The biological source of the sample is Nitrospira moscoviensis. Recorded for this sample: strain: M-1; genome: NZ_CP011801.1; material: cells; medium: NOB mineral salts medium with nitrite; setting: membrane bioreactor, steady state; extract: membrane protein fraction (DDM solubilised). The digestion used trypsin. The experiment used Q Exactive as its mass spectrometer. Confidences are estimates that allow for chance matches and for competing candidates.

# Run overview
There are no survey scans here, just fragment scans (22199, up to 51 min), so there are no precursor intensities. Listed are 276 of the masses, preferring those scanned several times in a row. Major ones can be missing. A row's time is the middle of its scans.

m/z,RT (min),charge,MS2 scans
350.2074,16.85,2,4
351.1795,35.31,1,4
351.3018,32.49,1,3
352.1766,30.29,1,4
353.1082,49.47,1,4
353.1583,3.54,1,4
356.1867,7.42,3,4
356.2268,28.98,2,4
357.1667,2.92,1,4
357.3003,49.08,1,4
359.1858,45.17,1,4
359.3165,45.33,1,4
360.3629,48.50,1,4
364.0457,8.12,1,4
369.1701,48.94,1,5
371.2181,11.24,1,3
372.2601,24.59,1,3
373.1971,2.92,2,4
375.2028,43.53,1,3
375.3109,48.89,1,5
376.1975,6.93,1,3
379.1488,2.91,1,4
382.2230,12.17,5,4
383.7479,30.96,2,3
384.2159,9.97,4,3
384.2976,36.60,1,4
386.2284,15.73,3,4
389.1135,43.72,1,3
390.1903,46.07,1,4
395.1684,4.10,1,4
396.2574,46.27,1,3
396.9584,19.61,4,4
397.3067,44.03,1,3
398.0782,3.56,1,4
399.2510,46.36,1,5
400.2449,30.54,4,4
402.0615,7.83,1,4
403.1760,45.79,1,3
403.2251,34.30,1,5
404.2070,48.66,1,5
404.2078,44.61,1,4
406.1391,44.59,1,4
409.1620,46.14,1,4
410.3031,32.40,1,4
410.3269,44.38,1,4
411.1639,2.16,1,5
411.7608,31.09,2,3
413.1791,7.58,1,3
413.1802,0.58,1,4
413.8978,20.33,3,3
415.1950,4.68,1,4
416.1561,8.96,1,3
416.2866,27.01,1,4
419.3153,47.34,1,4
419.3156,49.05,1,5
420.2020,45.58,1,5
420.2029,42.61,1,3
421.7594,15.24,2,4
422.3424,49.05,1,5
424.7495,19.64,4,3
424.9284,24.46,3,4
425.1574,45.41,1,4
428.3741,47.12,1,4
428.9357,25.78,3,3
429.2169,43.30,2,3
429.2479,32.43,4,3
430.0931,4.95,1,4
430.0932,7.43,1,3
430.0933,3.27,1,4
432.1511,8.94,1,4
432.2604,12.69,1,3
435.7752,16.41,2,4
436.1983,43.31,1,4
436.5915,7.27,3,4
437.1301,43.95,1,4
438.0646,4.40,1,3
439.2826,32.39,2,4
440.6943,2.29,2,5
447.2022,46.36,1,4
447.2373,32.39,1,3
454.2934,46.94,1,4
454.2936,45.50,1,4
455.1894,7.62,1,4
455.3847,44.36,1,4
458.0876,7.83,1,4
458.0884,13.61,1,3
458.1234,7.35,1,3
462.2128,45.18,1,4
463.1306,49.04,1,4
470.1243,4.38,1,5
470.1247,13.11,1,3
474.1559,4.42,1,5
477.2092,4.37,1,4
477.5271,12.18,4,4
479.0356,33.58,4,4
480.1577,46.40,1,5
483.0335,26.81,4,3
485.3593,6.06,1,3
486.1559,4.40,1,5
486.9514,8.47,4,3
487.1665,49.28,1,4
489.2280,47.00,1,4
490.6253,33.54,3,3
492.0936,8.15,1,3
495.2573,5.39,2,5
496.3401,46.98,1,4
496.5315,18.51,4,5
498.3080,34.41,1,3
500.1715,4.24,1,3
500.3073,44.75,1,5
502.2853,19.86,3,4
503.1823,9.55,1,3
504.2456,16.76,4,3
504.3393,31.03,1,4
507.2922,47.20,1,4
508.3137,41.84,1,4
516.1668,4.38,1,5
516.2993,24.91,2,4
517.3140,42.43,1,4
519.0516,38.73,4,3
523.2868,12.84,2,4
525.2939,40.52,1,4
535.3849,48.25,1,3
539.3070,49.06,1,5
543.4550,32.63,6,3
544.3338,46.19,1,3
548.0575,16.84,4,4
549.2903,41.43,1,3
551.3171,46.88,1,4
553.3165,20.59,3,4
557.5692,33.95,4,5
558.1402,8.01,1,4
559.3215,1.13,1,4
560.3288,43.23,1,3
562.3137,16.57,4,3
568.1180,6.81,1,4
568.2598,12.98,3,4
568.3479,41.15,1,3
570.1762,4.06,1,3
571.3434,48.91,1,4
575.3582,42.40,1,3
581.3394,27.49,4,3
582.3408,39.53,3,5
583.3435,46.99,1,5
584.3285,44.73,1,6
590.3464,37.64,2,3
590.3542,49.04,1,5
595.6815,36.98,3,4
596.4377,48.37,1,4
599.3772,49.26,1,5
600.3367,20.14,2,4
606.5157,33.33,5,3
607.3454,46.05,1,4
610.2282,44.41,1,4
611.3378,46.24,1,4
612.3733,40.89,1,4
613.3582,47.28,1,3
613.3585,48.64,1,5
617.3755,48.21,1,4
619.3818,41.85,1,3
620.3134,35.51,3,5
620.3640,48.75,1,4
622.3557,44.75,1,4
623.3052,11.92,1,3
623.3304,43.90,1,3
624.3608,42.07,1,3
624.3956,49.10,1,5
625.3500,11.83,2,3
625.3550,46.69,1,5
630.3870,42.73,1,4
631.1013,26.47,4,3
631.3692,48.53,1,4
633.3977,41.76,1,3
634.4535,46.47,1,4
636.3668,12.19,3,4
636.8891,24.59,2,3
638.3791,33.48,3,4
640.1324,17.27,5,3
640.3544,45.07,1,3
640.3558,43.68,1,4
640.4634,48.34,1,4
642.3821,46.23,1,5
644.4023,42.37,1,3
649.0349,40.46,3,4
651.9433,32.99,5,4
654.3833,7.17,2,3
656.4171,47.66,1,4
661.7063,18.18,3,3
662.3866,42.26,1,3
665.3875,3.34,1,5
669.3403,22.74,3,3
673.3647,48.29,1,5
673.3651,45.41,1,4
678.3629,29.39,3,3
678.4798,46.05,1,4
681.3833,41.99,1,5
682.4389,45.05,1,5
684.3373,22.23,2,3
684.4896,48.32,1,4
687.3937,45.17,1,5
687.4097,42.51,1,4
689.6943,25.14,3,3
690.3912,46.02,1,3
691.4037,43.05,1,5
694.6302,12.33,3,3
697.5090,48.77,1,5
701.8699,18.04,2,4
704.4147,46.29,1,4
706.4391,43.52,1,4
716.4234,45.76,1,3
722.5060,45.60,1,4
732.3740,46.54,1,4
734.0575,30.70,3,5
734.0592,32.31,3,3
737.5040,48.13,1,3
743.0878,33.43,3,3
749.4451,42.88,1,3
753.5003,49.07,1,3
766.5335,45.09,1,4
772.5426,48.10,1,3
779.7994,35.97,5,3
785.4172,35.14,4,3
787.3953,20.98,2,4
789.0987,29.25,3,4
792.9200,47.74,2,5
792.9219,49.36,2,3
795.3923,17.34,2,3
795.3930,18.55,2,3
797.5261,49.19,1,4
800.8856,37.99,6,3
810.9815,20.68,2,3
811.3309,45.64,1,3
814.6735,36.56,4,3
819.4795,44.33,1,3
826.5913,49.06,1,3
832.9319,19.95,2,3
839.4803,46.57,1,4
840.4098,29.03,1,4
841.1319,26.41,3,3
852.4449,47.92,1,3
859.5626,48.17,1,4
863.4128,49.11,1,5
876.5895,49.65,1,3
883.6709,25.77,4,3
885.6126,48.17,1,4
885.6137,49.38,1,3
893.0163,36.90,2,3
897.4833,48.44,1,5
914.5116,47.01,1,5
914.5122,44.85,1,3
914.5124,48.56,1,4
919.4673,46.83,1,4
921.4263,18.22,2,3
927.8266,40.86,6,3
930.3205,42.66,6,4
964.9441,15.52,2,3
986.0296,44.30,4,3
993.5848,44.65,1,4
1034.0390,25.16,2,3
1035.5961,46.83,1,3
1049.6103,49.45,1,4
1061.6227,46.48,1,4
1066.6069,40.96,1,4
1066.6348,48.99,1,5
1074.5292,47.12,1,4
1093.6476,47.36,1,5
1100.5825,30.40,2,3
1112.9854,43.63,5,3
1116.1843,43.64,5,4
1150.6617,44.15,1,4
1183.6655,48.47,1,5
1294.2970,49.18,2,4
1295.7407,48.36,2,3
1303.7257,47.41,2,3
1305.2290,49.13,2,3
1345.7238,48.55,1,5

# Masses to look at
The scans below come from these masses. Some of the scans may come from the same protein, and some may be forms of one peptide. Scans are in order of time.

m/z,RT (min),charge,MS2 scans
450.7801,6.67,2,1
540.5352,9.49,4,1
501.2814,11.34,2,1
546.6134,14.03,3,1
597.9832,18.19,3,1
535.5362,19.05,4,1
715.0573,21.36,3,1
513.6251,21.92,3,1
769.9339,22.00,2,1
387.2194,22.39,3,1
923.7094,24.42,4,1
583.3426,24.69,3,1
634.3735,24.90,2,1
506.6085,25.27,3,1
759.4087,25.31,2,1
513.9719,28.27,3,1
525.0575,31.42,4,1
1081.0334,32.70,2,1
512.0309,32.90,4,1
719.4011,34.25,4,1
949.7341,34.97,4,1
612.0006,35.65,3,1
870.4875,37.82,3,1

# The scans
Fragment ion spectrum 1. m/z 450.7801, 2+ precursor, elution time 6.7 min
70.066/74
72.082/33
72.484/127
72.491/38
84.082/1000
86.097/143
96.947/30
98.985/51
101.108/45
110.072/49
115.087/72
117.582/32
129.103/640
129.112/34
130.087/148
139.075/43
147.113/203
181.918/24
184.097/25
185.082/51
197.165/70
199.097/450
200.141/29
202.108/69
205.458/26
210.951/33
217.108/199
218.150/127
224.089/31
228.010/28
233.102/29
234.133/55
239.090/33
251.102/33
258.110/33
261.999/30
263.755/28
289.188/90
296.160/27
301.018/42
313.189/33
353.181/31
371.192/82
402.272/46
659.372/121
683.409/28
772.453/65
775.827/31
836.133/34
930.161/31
Ranked matches: {"KLEQLAAK": 0.99}
Protein: Putative Tol-Pal system protein YbgF (Modular protein) (NITMOv2_3694, A0A0K2GGL8)
Labelled peaks: 84.082 [imm K-17] | 86.097 [imm L/I] | 101.108 [a_1] | 129.103 [y_1-18] | 130.087 [y_1-17] | 147.113 [y_1] | 200.141 [y_2-18] | 218.150 [y_2] | 289.188 [y_3] | 313.189 [internal QLA] | 353.181 [internal LEQ-18] | 371.192 [internal LEQ] | 402.272 [y_4] | 659.372 [y_6] | 683.409 [b_6] | 772.453 [y_7]

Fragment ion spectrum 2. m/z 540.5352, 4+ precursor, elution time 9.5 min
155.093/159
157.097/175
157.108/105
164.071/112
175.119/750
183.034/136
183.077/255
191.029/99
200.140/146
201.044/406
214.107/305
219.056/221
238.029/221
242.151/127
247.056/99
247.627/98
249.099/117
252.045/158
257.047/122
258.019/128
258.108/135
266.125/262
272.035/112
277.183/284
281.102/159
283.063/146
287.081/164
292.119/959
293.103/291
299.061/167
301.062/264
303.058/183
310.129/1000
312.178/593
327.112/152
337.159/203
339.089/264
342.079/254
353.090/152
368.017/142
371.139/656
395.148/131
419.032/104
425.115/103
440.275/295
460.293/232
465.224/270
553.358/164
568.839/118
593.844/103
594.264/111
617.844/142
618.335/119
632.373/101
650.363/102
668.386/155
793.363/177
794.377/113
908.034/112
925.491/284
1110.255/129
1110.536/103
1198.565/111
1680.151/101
Ranked matches: {"AQHQAQELQAKQEDLKHR with an M+1 precursor": 0.98}
Protein: Putative Tol-Pal system protein YbgF (Modular protein) (NITMOv2_3694, A0A0K2GGL8)
Labelled peaks: 157.108 [y_1-18] | 175.119 [y_1] | 183.077 [b_2-17] | 277.183 [y_4^2] | 312.178 [y_2] | 337.159 [b_3] | 440.275 [y_3] | 465.224 [b_4] | 553.358 [y_4] | 617.844 [y_10-18^2] | 618.335 [y_10-17^2] | 668.386 [y_5] | 793.363 [b_7] | 794.377 [b_14-18^2] | 925.491 [y_7]

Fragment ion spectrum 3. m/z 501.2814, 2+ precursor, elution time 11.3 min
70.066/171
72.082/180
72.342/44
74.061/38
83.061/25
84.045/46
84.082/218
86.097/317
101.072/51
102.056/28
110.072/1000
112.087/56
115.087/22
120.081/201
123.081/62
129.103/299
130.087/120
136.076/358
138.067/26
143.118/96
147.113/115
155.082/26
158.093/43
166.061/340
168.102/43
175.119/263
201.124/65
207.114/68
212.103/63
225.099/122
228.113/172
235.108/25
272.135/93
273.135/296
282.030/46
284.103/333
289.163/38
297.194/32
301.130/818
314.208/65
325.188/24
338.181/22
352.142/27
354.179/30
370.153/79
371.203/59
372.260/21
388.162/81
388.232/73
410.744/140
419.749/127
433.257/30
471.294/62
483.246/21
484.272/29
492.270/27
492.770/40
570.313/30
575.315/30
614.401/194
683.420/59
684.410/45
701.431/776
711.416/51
Ranked matches: {"YHSLIVNR": 0.99}
Protein: Aminodeoxychorismate synthase, subunit II (pabA, A0A0K2GDM0)
Labelled peaks: 72.082 [imm V] | 86.097 [imm L/I] | 110.072 [imm H] | 112.087 [imm R-17] | 136.076 [imm Y] | 158.093 [y_1-17] | 175.119 [y_1] | 201.124 [internal SL] | 225.099 [internal HS] | 272.135 [y_2-17] | 273.135 [a_2] | 289.163 [y_2] | 301.130 [b_2] | 314.208 [internal SLI] | 338.181 [internal HSL] | 370.153 [b_3-18] | 371.203 [y_3-17] | 388.162 [b_3] | 388.232 [y_3] | 410.744 [y_7-18^2] | 419.749 [y_7^2] | 492.270 [parent-18^2] | 492.770 [parent-17^2] | 614.401 [y_5] | 683.420 [y_6-18] | 684.410 [y_6-17] | 701.431 [y_6]

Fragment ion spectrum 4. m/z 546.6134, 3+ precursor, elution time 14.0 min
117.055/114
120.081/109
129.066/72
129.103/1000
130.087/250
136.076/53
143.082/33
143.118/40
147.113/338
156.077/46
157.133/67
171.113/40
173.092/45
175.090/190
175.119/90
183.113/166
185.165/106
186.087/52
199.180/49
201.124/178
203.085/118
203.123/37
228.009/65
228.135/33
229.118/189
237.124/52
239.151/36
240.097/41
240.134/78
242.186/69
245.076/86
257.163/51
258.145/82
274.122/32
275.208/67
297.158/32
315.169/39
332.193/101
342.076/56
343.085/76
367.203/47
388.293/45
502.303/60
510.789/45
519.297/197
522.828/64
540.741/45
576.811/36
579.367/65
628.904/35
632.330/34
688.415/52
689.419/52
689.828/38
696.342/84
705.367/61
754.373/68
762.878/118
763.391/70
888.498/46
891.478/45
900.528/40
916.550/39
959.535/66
Ranked matches: {"LDEQDHRLEGLGQK": 0.99}
Protein: Putative Tol-Pal system protein YbgF (Modular protein) (NITMOv2_3694, A0A0K2GGL8)
Labelled peaks: 129.103 [y_1-18] | 130.087 [y_1-17] | 147.113 [y_1] | 201.124 [a_2] | 228.135 [internal GLG] | 229.118 [b_2] | 257.163 [y_2-18] | 258.145 [y_2-17] | 315.169 [y_3-17] | 332.193 [y_3] | 502.303 [y_5] | 510.789 [y_9-17^2] | 519.297 [y_9^2] | 576.811 [y_10^2] | 632.330 [y_11-17^2] | 705.367 [y_12^2] | 754.373 [y_13-17^2] | 762.878 [y_13^2] | 900.528 [y_8]

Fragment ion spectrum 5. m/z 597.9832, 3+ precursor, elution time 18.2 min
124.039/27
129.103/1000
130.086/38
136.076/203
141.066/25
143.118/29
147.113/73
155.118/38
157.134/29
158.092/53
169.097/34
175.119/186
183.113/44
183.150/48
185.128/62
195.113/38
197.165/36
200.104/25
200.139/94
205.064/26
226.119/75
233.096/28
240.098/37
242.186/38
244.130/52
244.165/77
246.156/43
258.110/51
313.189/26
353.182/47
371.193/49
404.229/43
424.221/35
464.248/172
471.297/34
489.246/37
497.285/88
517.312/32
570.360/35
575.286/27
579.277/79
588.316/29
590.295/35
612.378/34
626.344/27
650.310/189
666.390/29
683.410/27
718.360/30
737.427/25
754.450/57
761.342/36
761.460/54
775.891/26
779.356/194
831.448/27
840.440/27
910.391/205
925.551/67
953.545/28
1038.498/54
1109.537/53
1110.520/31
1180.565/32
Relative to scan 1, this peptide measures about 891.38 Da heavier. Recurring here: scan 1's b_6. Moved by the same mass: that scan's y_1 to 1038.498 (y_9 here), y_2 to 1109.537 (y_10 here), y_3 to 1180.565 (y_11 here).
Ranked matches: {"KLEQLAAKMEADSTTR": 0.99}
Protein: Putative Tol-Pal system protein YbgF (Modular protein) (NITMOv2_3694, A0A0K2GGL8)
Labelled peaks: 158.092 [y_1-17] | 175.119 [y_1] | 242.186 [b_2] | 313.189 [internal QLA] | 353.182 [internal LEQ-18] | 371.193 [internal LEQ] | 464.248 [y_4] | 579.277 [y_5] | 612.378 [b_5] | 650.310 [y_6] | 666.390 [b_6-17] | 683.410 [b_6] | 737.427 [b_7-17] | 754.450 [b_7] | 761.342 [y_7-18] | 775.891 [y_14^2] | 779.356 [y_7] | 910.391 [y_8] | 1038.498 [y_9] | 1109.537 [y_10] | 1180.565 [y_11]

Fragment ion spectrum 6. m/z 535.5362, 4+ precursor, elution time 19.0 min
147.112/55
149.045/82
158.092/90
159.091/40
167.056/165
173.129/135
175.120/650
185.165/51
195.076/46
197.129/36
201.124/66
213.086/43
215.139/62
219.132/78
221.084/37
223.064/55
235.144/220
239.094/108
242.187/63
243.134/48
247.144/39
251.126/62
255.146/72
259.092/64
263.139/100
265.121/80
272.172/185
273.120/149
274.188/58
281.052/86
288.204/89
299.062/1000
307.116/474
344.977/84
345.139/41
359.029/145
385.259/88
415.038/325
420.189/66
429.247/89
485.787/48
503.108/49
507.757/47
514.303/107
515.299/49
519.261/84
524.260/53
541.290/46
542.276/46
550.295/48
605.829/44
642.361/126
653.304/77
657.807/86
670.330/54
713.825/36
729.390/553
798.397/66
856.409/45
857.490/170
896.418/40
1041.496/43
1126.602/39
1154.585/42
Ranked matches: {"GAQQRQELEELKSQEIPR": 0.99}
Protein: Putative Tol-Pal system protein YbgF (Modular protein) (NITMOv2_3694, A0A0K2GGL8)
Labelled peaks: 158.092 [y_1-17] | 175.120 [y_1] | 255.146 [y_2-17] | 272.172 [y_2] | 345.139 [internal SQE] | 385.259 [y_3] | 429.247 [y_7^2] | 485.787 [y_8^2] | 514.303 [y_4] | 524.260 [b_5-17] | 541.290 [b_5] | 605.829 [y_10-18^2] | 642.361 [y_5] | 729.390 [y_6] | 798.397 [b_7] | 857.490 [y_7]

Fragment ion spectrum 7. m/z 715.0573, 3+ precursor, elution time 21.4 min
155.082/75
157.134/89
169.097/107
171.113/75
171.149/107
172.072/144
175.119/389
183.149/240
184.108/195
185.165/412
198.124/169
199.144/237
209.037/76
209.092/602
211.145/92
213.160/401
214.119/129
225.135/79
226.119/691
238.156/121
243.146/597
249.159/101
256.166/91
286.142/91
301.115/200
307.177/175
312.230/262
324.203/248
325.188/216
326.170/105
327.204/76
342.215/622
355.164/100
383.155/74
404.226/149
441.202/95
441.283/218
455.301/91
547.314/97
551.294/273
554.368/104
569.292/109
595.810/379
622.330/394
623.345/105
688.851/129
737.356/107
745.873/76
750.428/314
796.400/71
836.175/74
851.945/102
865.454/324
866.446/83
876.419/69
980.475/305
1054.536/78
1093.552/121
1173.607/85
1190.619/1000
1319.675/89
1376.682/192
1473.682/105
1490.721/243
Ranked matches: {"NKVVLVNGEPLDDKAFTQR": 0.99}
Protein: Signal peptidase I (lepB, A0A0K2GFH6)
Labelled peaks: 171.149 [internal VV-28] | 172.072 [internal NG] | 175.119 [y_1] | 183.149 [internal PL-28] | 185.165 [internal VL-28] | 199.144 [internal VV] | 211.145 [internal PL] | 213.160 [internal VL] | 214.119 [internal VN] | 225.135 [b_2-18] | 226.119 [b_2-17] | 243.146 [b_2] | 301.115 [internal NGE] | 312.230 [internal VVL] | 324.203 [b_3-18] | 325.188 [b_3-17] | 326.170 [internal PLD] | 327.204 [internal LVN] | 342.215 [b_3] | 404.226 [y_3] | 441.202 [internal PLDD] | 441.283 [b_4] | 551.294 [y_4] | 554.368 [b_5] | 569.292 [internal PLDDK] | 595.810 [y_10^2] | 622.330 [y_5] | 688.851 [y_12^2] | 737.356 [y_13-17^2] | 745.873 [y_13^2] | 750.428 [y_6] | 851.945 [y_15^2] | 865.454 [y_7] | 980.475 [y_8] | 1093.552 [y_9] | 1173.607 [y_10-17] | 1190.619 [y_10] | 1319.675 [y_11] | 1376.682 [y_12] | 1473.682 [y_13-17] | 1490.721 [y_13]

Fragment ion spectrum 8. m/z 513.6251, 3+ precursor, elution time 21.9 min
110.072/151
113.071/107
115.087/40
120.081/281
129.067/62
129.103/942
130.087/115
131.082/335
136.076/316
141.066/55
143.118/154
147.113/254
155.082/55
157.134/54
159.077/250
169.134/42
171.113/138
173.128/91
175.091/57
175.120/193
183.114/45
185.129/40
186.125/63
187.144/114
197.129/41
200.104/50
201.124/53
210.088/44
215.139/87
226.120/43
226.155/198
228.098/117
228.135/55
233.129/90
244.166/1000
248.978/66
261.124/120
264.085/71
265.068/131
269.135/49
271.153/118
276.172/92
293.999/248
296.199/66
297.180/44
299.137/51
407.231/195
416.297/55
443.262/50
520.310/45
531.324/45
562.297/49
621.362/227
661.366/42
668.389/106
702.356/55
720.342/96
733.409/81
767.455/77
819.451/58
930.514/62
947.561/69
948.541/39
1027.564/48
Ranked matches: {"ASSAFKQVVTLYPK": 0.99}
Protein: Putative Tol-Pal system protein YbgF (Modular protein) (NITMOv2_3694, A0A0K2GGL8)
Labelled peaks: 120.081 [imm F] | 129.103 [y_1-18] | 130.087 [y_1-17] | 131.082 [a_2] | 136.076 [imm Y] | 141.066 [b_2-18] | 147.113 [y_1] | 159.077 [b_2] | 173.128 [internal VT-28] | 183.114 [internal VT-18] | 187.144 [internal TL-28] | 197.129 [internal TL-18] | 201.124 [internal VT] | 215.139 [internal TL] | 226.155 [y_2-18] | 228.098 [b_3-18] | 228.135 [internal QV] | 233.129 [internal YP-28] | 244.166 [y_2] | 261.124 [internal YP] | 276.172 [internal FK] | 299.137 [b_4-18] | 407.231 [y_3] | 520.310 [y_4] | 621.362 [y_5] | 702.356 [b_7-18] | 947.561 [y_8]

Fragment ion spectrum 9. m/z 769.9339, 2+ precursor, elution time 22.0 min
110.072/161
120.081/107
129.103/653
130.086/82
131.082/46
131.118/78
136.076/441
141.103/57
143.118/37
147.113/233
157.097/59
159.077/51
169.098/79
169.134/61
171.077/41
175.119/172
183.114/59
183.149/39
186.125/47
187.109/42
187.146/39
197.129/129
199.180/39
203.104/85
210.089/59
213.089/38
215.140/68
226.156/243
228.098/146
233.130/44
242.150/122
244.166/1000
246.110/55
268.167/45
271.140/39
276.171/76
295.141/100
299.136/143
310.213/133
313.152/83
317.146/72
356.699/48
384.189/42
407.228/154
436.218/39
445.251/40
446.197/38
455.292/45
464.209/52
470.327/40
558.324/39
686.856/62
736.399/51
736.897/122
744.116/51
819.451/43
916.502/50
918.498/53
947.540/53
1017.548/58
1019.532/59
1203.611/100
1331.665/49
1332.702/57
Same neutral mass as scan 8, at another charge and at about the same time. Shared peaks include scan 8's b_2, y_1, y_2, y_3 and y_8.
Ranked matches: {"ASSAFKQVVTLYPK": 0.99}
Protein: Putative Tol-Pal system protein YbgF (Modular protein) (NITMOv2_3694, A0A0K2GGL8)
Labelled peaks: 120.081 [imm F] | 129.103 [y_1-18] | 130.086 [y_1-17] | 131.082 [a_2] | 136.076 [imm Y] | 147.113 [y_1] | 159.077 [b_2] | 187.146 [internal TL-28] | 197.129 [internal TL-18] | 215.140 [internal TL] | 226.156 [y_2-18] | 228.098 [b_3-18] | 244.166 [y_2] | 246.110 [b_3] | 276.171 [internal FK] | 299.136 [b_4-18] | 317.146 [b_4] | 407.228 [y_3] | 436.218 [a_5] | 446.197 [b_5-18] | 464.209 [b_5] | 819.451 [b_8] | 918.498 [b_9] | 947.540 [y_8] | 1019.532 [b_10]

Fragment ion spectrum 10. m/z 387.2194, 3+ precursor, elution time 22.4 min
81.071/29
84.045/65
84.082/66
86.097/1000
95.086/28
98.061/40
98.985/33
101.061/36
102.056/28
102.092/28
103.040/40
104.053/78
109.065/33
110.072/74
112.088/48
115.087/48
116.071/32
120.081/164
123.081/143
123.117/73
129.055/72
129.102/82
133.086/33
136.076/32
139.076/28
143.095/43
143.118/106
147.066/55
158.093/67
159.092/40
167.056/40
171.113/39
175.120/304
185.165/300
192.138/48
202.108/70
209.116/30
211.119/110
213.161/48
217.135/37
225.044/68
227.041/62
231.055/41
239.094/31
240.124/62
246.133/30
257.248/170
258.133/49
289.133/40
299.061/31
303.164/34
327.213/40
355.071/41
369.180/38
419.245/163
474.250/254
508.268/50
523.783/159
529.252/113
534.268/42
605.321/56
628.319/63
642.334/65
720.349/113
Ranked matches: {"LVARWDLMR": 0.99}
Protein: Uncharacterized protein (NITMOv2_0736, A0A0K2G984)
Labelled peaks: 86.097 [imm L/I] | 104.053 [imm M] | 112.088 [imm R-17] | 143.118 [internal VA-28] | 158.093 [y_1-17] | 159.092 [imm W] | 171.113 [internal VA] | 175.120 [y_1] | 185.165 [a_2] | 213.161 [b_2] | 289.133 [y_2-17] | 327.213 [internal VAR] | 419.245 [y_3] | 474.250 [y_7^2] | 523.783 [y_8^2] | 529.252 [internal ARWD] | 534.268 [y_4] | 720.349 [y_5]

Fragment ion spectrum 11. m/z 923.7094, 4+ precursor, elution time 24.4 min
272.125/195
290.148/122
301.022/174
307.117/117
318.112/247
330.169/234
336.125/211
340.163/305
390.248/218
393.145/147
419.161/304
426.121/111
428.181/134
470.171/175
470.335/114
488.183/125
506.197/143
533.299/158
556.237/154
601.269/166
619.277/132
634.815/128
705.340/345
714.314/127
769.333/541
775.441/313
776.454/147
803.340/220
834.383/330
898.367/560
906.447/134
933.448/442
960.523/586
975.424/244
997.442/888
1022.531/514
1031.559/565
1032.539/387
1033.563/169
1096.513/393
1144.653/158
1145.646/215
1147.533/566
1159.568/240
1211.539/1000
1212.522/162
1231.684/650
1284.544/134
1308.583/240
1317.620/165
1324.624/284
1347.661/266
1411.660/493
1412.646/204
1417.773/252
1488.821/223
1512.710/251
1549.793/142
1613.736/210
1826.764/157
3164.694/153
Ranked matches: {"SLEPNQSNFDKISDAPSGGEQASVSLAGQSAQVSRK with an M+2 precursor": 0.70, "SLEPN(deam)QSNFDKISDAPSGGEQASVSLAGQSAQVSRK with an M+1 precursor": 0.10, "SLEPNQSN(deam)FDKISDAPSGGEQASVSLAGQSAQVSRK with an M+1 precursor": 0.10}
The 1 Da shift has two readings: isotope or deamidation.
Protein: Signal peptidase I (lepB, A0A0K2GFH6)
Labelled peaks (first sequence): 330.169 [b_3] | 340.163 [internal PNQ] | 390.248 [y_3] | 428.181 [internal PSGGE] | 556.237 [internal PSGGEQ] | 775.441 [y_7] | 960.523 [y_9] | 1022.531 [y_21^2] | 1031.559 [y_10] | 1144.653 [y_11] | 1231.684 [y_12] | 1417.773 [y_14] | 1488.821 [y_15]

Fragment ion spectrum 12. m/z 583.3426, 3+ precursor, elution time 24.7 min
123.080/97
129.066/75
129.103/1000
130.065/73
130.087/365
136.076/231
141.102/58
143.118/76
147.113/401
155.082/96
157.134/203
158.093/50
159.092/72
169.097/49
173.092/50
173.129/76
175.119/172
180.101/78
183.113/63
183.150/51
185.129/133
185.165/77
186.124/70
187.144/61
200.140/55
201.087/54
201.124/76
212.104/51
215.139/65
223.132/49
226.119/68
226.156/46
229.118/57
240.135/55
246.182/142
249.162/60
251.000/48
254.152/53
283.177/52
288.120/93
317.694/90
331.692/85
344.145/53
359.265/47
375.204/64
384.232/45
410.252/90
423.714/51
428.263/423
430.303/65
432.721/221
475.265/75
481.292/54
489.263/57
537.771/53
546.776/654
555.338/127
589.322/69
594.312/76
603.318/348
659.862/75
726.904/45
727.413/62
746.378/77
Ranked matches: {"RAVTPHSDIDLIALVK": 0.99}
Protein: Polymerase nucleotidyl transferase domain-containing protein (NITMOv2_1696, A0A0K2GAX1)
Labelled peaks: 129.103 [y_1-18] | 130.087 [y_1-17] | 147.113 [y_1] | 157.134 [internal IA-28] | 173.129 [internal VT-28] | 183.113 [internal VT-18] | 185.129 [internal IA] | 201.124 [internal VT] | 229.118 [internal DI] | 246.182 [y_2] | 331.692 [b_6^2] | 344.145 [internal DID] | 359.265 [y_3] | 375.204 [b_7^2] | 410.252 [b_4-18] | 423.714 [b_8-18^2] | 428.263 [b_4] | 430.303 [y_4] | 432.721 [b_8^2] | 489.263 [b_9^2] | 537.771 [b_10-18^2] | 546.776 [b_10^2] | 594.312 [b_11-18^2] | 603.318 [b_11^2] | 659.862 [b_12^2]

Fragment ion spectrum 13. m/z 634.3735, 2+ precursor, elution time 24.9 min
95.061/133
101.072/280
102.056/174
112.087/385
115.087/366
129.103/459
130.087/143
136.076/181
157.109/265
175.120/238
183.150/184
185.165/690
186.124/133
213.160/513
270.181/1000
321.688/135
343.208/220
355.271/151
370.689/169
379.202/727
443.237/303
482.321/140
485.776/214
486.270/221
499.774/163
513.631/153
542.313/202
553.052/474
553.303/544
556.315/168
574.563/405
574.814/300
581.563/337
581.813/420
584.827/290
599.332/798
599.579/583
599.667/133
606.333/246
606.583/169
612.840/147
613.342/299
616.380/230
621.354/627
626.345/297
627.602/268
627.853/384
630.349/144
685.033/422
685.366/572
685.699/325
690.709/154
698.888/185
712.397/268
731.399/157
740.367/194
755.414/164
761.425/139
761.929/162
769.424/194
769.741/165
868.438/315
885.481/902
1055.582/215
Ranked matches: {"IVGLPGDTIQVR": 0.99}
Protein: Signal peptidase I (lepB, A0A0K2GFH6)
Labelled peaks: 101.072 [imm Q] | 112.087 [imm R-17] | 157.109 [y_1-18] | 175.120 [y_1] | 185.165 [a_2] | 213.160 [b_2] | 270.181 [b_3] | 443.237 [y_8^2] | 616.380 [y_5] | 731.399 [y_6] | 885.481 [y_8] | 1055.582 [y_10]

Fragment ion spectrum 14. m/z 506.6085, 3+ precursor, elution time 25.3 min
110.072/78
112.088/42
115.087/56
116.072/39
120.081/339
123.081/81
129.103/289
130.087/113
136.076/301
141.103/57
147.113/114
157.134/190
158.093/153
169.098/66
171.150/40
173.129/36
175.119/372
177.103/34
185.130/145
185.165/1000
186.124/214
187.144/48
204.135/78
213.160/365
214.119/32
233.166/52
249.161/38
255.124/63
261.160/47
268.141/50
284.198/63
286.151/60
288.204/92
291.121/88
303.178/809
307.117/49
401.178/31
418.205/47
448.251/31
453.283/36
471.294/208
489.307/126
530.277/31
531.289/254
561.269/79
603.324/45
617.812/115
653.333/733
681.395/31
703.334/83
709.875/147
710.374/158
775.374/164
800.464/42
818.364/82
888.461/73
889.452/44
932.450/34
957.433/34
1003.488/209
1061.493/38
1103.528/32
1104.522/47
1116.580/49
Ranked matches: {"VLALFRDGDLDGAR": 0.99}
Protein: Putative Tol-Pal system protein YbgF (Modular protein) (NITMOv2_3694, A0A0K2GGL8)
Labelled peaks: 112.088 [imm R-17] | 120.081 [imm F] | 157.134 [internal LA-28] | 158.093 [y_1-17] | 175.119 [y_1] | 185.130 [internal LA] | 185.165 [a_2] | 213.160 [b_2] | 233.166 [internal LF-28] | 261.160 [internal LF] | 284.198 [b_3] | 286.151 [y_3-17] | 303.178 [y_3] | 401.178 [y_4-17] | 418.205 [y_4] | 531.289 [y_5] | 561.269 [y_10^2] | 617.812 [y_11^2] | 653.333 [y_12^2] | 703.334 [y_7] | 709.875 [y_13^2] | 710.374 [y_13^2 isotope] | 818.364 [y_8] | 957.433 [y_9-17] | 1103.528 [y_10-18]

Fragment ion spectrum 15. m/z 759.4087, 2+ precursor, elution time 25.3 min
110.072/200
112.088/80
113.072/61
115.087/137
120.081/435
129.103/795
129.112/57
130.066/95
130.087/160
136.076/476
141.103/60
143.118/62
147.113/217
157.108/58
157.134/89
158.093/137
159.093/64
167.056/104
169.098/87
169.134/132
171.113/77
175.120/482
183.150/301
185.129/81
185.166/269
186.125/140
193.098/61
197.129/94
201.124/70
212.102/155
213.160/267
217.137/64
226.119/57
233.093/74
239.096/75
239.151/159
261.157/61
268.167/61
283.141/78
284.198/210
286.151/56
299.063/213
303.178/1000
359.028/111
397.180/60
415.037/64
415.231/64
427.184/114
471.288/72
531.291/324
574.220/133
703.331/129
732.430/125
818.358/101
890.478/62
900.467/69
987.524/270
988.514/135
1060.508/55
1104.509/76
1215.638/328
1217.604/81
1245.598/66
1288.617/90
Same neutral mass as scan 14, in a different charge state and at about the same time. The peaks in common include that scan's b_2, b_3, y_1, y_3, y_5, y_7 and y_8.
Ranked matches: {"VLALFRDGDLDGAR": 0.99}
Protein: Putative Tol-Pal system protein YbgF (Modular protein) (NITMOv2_3694, A0A0K2GGL8)
Labelled peaks: 112.088 [imm R-17] | 120.081 [imm F] | 129.112 [imm R] | 157.108 [y_1-18] | 157.134 [internal LA-28] | 158.093 [y_1-17] | 175.120 [y_1] | 185.129 [internal LA] | 185.166 [a_2] | 213.160 [b_2] | 284.198 [b_3] | 286.151 [y_3-17] | 303.178 [y_3] | 531.291 [y_5] | 703.331 [y_7] | 818.358 [y_8] | 987.524 [b_9] | 1104.509 [y_10-17] | 1215.638 [b_11] | 1217.604 [y_11-17] | 1288.617 [y_12-17]

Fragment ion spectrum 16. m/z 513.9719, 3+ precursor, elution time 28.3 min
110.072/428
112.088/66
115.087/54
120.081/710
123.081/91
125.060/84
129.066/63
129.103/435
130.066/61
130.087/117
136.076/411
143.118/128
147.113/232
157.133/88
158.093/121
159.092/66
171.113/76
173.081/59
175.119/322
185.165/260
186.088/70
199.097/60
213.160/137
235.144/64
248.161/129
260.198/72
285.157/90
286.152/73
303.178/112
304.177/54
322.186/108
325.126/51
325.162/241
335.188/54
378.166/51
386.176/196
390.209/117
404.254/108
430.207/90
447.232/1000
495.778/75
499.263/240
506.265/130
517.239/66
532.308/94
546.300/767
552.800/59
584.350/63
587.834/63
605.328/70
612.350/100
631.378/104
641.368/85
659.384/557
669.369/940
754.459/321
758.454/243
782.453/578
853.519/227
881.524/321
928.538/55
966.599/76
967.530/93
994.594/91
Ranked matches: {"RGGDLIGIVLVGSGAR": 0.99}
Protein: Polymerase nucleotidyl transferase domain-containing protein (NITMOv2_1696, A0A0K2GAX1)
Labelled peaks: 112.088 [imm R-17] | 129.066 [internal GA] | 143.118 [internal IG-28] | 158.093 [y_1-17] | 171.113 [internal IG] | 175.119 [y_1] | 185.165 [internal IV-28] | 213.160 [internal IV] | 286.152 [y_3-17] | 303.178 [y_3] | 335.188 [b_7^2] | 386.176 [b_4] | 390.209 [y_4] | 430.207 [y_5-17] | 447.232 [y_5] | 499.263 [b_5] | 546.300 [y_6] | 584.350 [a_6] | 612.350 [b_6] | 641.368 [y_7-18] | 659.384 [y_7] | 669.369 [b_7] | 754.459 [a_8] | 758.454 [y_8] | 782.453 [b_8] | 853.519 [y_9-18] | 881.524 [b_9]
Likely co-fragmented peptide: ALHGLVRAELNNMVQGVTK, charge 4, m/z 513.29; its peaks: 147.113 [y_1] | 248.161 [y_2] | 322.186 [b_3] | 404.254 [y_4] | 532.308 [y_5] | 631.378 [y_6]

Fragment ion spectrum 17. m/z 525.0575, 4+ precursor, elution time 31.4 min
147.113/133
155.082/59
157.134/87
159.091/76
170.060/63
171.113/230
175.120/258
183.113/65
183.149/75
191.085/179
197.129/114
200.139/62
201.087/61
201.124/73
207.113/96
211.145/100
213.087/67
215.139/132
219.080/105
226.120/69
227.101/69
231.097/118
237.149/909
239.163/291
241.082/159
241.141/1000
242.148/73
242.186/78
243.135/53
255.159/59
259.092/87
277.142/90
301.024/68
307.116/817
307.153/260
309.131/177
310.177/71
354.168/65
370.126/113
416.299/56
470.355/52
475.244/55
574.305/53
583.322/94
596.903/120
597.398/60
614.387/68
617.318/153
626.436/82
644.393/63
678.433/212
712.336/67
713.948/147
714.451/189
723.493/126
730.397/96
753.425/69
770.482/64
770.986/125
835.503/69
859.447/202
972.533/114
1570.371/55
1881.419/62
Ranked matches: {"AVEEELAYSLRLPPLLRK": 0.90}
Protein: Polymerase nucleotidyl transferase domain-containing protein (NITMOv2_1696, A0A0K2GAX1)
Labelled peaks: 147.113 [y_1] | 171.113 [b_2] | 200.139 [y_3-17^2] | 416.299 [y_3] | 596.903 [y_10^2] | 626.436 [y_5] | 678.433 [y_11^2] | 713.948 [y_12^2] | 714.451 [y_12^2 isotope] | 723.493 [y_6] | 770.482 [y_13^2]

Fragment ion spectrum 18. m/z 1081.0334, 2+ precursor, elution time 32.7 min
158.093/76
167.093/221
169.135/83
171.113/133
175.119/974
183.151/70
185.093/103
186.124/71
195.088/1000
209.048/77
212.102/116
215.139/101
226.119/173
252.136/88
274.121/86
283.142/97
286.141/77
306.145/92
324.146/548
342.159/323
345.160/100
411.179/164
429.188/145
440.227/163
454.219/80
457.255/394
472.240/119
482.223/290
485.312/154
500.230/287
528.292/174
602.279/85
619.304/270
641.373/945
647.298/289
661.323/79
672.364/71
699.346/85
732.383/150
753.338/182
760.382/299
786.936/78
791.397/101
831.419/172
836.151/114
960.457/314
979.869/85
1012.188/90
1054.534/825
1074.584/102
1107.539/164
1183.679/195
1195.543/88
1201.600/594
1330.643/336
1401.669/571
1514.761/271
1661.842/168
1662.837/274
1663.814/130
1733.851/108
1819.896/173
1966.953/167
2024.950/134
Ranked matches: {"HGFSAFLAEFPNSDLAPNAR": 0.99}
Protein: Putative Tol-Pal system protein YbgF (Modular protein) (NITMOv2_3694, A0A0K2GGL8)
Labelled peaks: 158.093 [y_1-17] | 167.093 [a_2] | 175.119 [y_1] | 195.088 [b_2] | 212.102 [internal PN] | 283.142 [internal APN] | 306.145 [internal FSA] | 324.146 [b_3-18] | 342.159 [b_3] | 411.179 [b_4-18] | 429.188 [b_4] | 440.227 [y_4-17] | 457.255 [y_4] | 482.223 [b_5-18] | 500.230 [b_5] | 528.292 [y_5] | 619.304 [a_6] | 641.373 [y_6] | 647.298 [b_6] | 732.383 [a_7] | 760.382 [b_7] | 831.419 [b_8] | 960.457 [b_9] | 1054.534 [y_10] | 1107.539 [b_10] | 1201.600 [y_11] | 1330.643 [y_12] | 1401.669 [y_13] | 1514.761 [y_14] | 1661.842 [y_15] | 1662.837 [y_15 isotope] | 1819.896 [y_17] | 1966.953 [y_18]

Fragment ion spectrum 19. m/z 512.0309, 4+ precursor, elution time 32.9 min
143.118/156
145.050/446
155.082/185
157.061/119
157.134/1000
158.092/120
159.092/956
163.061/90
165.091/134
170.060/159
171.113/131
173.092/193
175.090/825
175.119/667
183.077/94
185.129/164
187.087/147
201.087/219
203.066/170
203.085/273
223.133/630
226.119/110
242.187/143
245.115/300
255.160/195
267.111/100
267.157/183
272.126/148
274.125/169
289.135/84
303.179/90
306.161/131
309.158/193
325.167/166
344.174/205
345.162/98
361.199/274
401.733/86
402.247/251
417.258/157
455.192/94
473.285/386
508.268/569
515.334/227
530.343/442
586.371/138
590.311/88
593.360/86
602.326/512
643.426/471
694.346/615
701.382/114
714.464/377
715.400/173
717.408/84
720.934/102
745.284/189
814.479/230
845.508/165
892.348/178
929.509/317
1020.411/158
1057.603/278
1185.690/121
Ranked matches: {"AMEAAMAALKKDVIEAVQR": 0.99}
Protein: Putative Tol-Pal system protein YbgF (Modular protein) (NITMOv2_3694, A0A0K2GGL8)
Labelled peaks: 158.092 [y_1-17] | 175.090 [a_2] | 175.119 [y_1] | 203.085 [b_2] | 272.126 [internal EAA] | 274.125 [internal AAM] | 303.179 [y_2] | 345.162 [internal AAMA] | 402.247 [y_3] | 473.285 [y_4] | 593.360 [y_10^2] | 602.326 [y_5] | 720.934 [y_13^2] | 814.479 [y_7] | 929.509 [y_8] | 1057.603 [y_9] | 1185.690 [y_10]
Likely co-fragmented peptide: AISDFEHEFQMALINRK, charge 4, m/z 513.01; its peaks: 185.129 [b_2] | 417.258 [y_3] | 530.343 [y_4] | 643.426 [y_5] | 714.464 [y_6] | 845.508 [y_7]

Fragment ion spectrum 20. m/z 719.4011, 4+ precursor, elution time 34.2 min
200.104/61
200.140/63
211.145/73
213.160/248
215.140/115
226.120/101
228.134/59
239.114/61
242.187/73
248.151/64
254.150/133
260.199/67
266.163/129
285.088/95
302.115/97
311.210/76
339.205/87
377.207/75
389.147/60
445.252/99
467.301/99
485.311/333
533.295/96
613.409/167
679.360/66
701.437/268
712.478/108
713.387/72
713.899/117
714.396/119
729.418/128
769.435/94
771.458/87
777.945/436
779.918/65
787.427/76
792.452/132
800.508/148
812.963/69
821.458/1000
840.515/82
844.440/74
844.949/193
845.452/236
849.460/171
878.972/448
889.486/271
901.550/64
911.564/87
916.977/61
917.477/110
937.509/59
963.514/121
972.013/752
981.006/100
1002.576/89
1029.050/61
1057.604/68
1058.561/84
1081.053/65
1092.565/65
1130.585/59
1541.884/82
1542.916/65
Ranked matches: {"HKTLGVEGVQFHPESILTTVGKDLLR": 0.60}
Protein: Aminodeoxychorismate synthase, subunit II (pabA, A0A0K2GDM0), if the peptide is right
Labelled peaks: 248.151 [b_2-18] | 266.163 [b_2] | 701.437 [y_6] | 714.396 [y_13-17^2] | 771.458 [y_14^2] | 800.508 [y_7] | 901.550 [y_8] | 1002.576 [y_9] | 1029.050 [b_19-18^2] | 1541.884 [y_14]
Likely co-fragmented peptide: DRLTINMVDRVLFDSGQAQVKPAGLK, charge 4, m/z 718.65; its peaks: 260.199 [y_2] | 485.311 [y_5] | 613.409 [y_6] | 712.478 [y_7] | 844.440 [b_7]

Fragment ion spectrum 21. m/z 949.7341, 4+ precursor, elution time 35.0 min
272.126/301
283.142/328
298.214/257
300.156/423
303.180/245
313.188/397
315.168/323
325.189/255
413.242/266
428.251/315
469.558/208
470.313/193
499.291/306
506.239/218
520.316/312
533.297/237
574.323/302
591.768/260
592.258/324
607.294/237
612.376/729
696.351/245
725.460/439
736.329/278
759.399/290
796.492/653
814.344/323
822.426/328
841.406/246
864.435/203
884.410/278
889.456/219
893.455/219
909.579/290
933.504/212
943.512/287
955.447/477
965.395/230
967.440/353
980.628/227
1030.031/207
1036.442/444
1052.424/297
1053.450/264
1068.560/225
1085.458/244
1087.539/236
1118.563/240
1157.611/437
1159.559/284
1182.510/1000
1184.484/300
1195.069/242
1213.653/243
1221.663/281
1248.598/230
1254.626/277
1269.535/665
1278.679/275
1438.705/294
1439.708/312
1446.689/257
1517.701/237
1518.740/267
Ranked matches: {"AKDLALLALASYQPATREEAEALVSPGVDHTEGGDAQ with an M+2 precursor": 0.90}
Protein: Putative CRISPR-associated protein Cas8a1/Csx13 (NITMOv2_1505, A0A0K2GAE4)
Labelled peaks: 272.126 [internal AEA] | 298.214 [internal LAL] | 300.156 [internal DLA] | 315.168 [b_3] | 413.242 [internal DLAL] | 428.251 [b_4] | 499.291 [b_5] | 506.239 [internal PGVDH] | 591.768 [y_12^2] | 612.376 [b_6] | 725.460 [b_7] | 796.492 [b_8] | 814.344 [y_8] | 841.406 [y_17^2] | 909.579 [b_9] | 980.628 [b_10] | 1085.458 [y_11] | 1182.510 [y_12] | 1213.653 [b_23^2] | 1269.535 [y_13]

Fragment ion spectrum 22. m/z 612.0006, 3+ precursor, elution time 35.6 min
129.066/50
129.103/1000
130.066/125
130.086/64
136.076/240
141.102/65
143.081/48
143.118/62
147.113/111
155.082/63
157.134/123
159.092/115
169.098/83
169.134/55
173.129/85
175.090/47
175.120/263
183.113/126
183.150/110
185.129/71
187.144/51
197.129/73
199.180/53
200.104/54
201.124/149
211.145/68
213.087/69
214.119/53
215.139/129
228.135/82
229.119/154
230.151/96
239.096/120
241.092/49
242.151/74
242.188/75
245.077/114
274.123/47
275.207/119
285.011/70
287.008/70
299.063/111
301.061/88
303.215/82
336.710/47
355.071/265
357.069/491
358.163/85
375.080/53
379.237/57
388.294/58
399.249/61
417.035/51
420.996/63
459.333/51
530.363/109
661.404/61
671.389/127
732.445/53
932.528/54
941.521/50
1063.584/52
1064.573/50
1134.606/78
Ranked matches: {"IDEITKAMEAAMAALKK": 0.99}
Protein: Putative Tol-Pal system protein YbgF (Modular protein) (NITMOv2_3694, A0A0K2GGL8)
Labelled peaks: 129.103 [y_1-18] | 130.086 [y_1-17] | 147.113 [y_1] | 201.124 [a_2] | 229.119 [b_2] | 275.207 [y_2] | 358.163 [b_3] | 388.294 [y_3] | 459.333 [y_4] | 530.363 [y_5] | 661.404 [y_6] | 732.445 [y_7] | 932.528 [y_9] | 1134.606 [y_11]

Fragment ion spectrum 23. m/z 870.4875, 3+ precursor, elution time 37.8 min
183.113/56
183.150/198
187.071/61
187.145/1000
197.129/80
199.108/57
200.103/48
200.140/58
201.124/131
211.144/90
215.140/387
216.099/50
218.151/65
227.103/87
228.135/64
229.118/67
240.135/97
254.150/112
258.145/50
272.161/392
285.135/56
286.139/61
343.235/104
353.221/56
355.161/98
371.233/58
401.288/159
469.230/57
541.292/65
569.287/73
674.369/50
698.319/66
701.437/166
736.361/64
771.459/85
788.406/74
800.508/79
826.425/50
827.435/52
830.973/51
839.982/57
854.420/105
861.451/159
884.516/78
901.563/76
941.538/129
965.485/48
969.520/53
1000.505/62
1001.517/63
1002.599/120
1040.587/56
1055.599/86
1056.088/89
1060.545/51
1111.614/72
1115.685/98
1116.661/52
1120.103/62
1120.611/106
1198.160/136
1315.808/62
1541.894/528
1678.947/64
Ranked matches: {"TLGVEGVQFHPESILTTVGKDLLR": 0.99}
Protein: Aminodeoxychorismate synthase, subunit II (pabA, A0A0K2GDM0)
Labelled peaks: 183.113 [internal SI-18] | 187.071 [internal EG] | 187.145 [a_2] | 197.129 [b_2-18] | 199.108 [internal PE-28] | 200.140 [internal VQ-28] | 201.124 [internal SI] | 215.140 [b_2] | 227.103 [internal PE] | 228.135 [internal VQ] | 229.118 [internal VE] | 240.135 [internal TVG-18] | 254.150 [b_3-18] | 258.145 [internal TVG] | 272.161 [b_3] | 285.135 [internal FH] | 343.235 [a_4] | 353.221 [b_4-18] | 371.233 [b_4] | 401.288 [y_3] | 701.437 [y_6] | 771.459 [y_14^2] | 800.508 [y_7] | 830.973 [y_15-18^2] | 839.982 [y_15^2] | 884.516 [y_8-17] | 901.563 [y_8] | 1002.599 [y_9] | 1055.599 [y_19^2] | 1111.614 [y_20-17^2] | 1115.685 [y_10] | 1120.103 [y_20^2] | 1120.611 [y_20^2 isotope] | 1198.160 [y_22^2] | 1315.808 [y_12] | 1541.894 [y_14] | 1678.947 [y_15]

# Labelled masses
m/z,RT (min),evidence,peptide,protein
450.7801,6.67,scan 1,KLEQLAAK,Putative Tol-Pal system protein YbgF (Modular protein) (A0A0K2GGL8)
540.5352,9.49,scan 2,AQHQAQELQAKQEDLKHR with an M+1 precursor,Putative Tol-Pal system protein YbgF (Modular protein) (A0A0K2GGL8)
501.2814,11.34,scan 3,YHSLIVNR,pabA
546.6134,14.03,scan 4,LDEQDHRLEGLGQK,Putative Tol-Pal system protein YbgF (Modular protein) (A0A0K2GGL8)
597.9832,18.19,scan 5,KLEQLAAKMEADSTTR,Putative Tol-Pal system protein YbgF (Modular protein) (A0A0K2GGL8)
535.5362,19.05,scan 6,GAQQRQELEELKSQEIPR,Putative Tol-Pal system protein YbgF (Modular protein) (A0A0K2GGL8)
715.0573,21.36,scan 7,NKVVLVNGEPLDDKAFTQR,lepB
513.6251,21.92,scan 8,ASSAFKQVVTLYPK,Putative Tol-Pal system protein YbgF (Modular protein) (A0A0K2GGL8)
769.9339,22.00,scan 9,ASSAFKQVVTLYPK,Putative Tol-Pal system protein YbgF (Modular protein) (A0A0K2GGL8)
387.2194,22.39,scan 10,LVARWDLMR,Uncharacterized protein (A0A0K2G984)
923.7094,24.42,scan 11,SLEPNQSNFDKISDAPSGGEQASVSLAGQSAQVSRK with an M+2 precursor (uncertain),lepB
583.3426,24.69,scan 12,RAVTPHSDIDLIALVK,Polymerase nucleotidyl transferase domain-containing protein (A0A0K2GAX1)
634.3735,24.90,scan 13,IVGLPGDTIQVR,lepB
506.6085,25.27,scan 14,VLALFRDGDLDGAR,Putative Tol-Pal system protein YbgF (Modular protein) (A0A0K2GGL8)
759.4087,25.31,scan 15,VLALFRDGDLDGAR,Putative Tol-Pal system protein YbgF (Modular protein) (A0A0K2GGL8)
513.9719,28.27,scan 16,RGGDLIGIVLVGSGAR,Polymerase nucleotidyl transferase domain-containing protein (A0A0K2GAX1)
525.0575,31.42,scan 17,AVEEELAYSLRLPPLLRK,Polymerase nucleotidyl transferase domain-containing protein (A0A0K2GAX1)
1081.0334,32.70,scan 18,HGFSAFLAEFPNSDLAPNAR,Putative Tol-Pal system protein YbgF (Modular protein) (A0A0K2GGL8)
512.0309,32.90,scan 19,AMEAAMAALKKDVIEAVQR,Putative Tol-Pal system protein YbgF (Modular protein) (A0A0K2GGL8)
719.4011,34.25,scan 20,HKTLGVEGVQFHPESILTTVGKDLLR (uncertain),"pabA, if the peptide is right"
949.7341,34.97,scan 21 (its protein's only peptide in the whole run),AKDLALLALASYQPATREEAEALVSPGVDHTEGGDAQ with an M+2 precursor,Putative CRISPR-associated protein Cas8a1/Csx13 (A0A0K2GAE4) (rests on one peptide)
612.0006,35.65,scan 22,IDEITKAMEAAMAALKK,Putative Tol-Pal system protein YbgF (Modular protein) (A0A0K2GGL8)
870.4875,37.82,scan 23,TLGVEGVQFHPESILTTVGKDLLR,pabA

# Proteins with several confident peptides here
- Scans 1, 2, 4, 5, 6, 8, 9, 14, 15, 18, 19 and 22: 10 peptides of Putative Tol-Pal system protein YbgF (Modular protein) (NITMOv2_3694, A0A0K2GGL8). These scans cover residues 64-81, 89-106, 116-131, 150-174, 279-292, 412-445 and 498-511 of its 529 residues.
- Scans 3 and 23: 2 peptides of Aminodeoxychorismate synthase, subunit II (pabA, A0A0K2GDM0). These scans cover residues 127-134 and 159-182 of its 187 residues. Scan 20 may belong here too.
- Scans 7, 11 and 13: 3 peptides of Signal peptidase I (lepB, A0A0K2GFH6). These scans cover residues 2-37 and 142-172 of its 253 residues.
- Scans 12, 16 and 17: 3 peptides of Polymerase nucleotidyl transferase domain-containing protein (NITMOv2_1696, A0A0K2GAX1). These scans cover residues 51-82 and 107-124 of its 260 residues.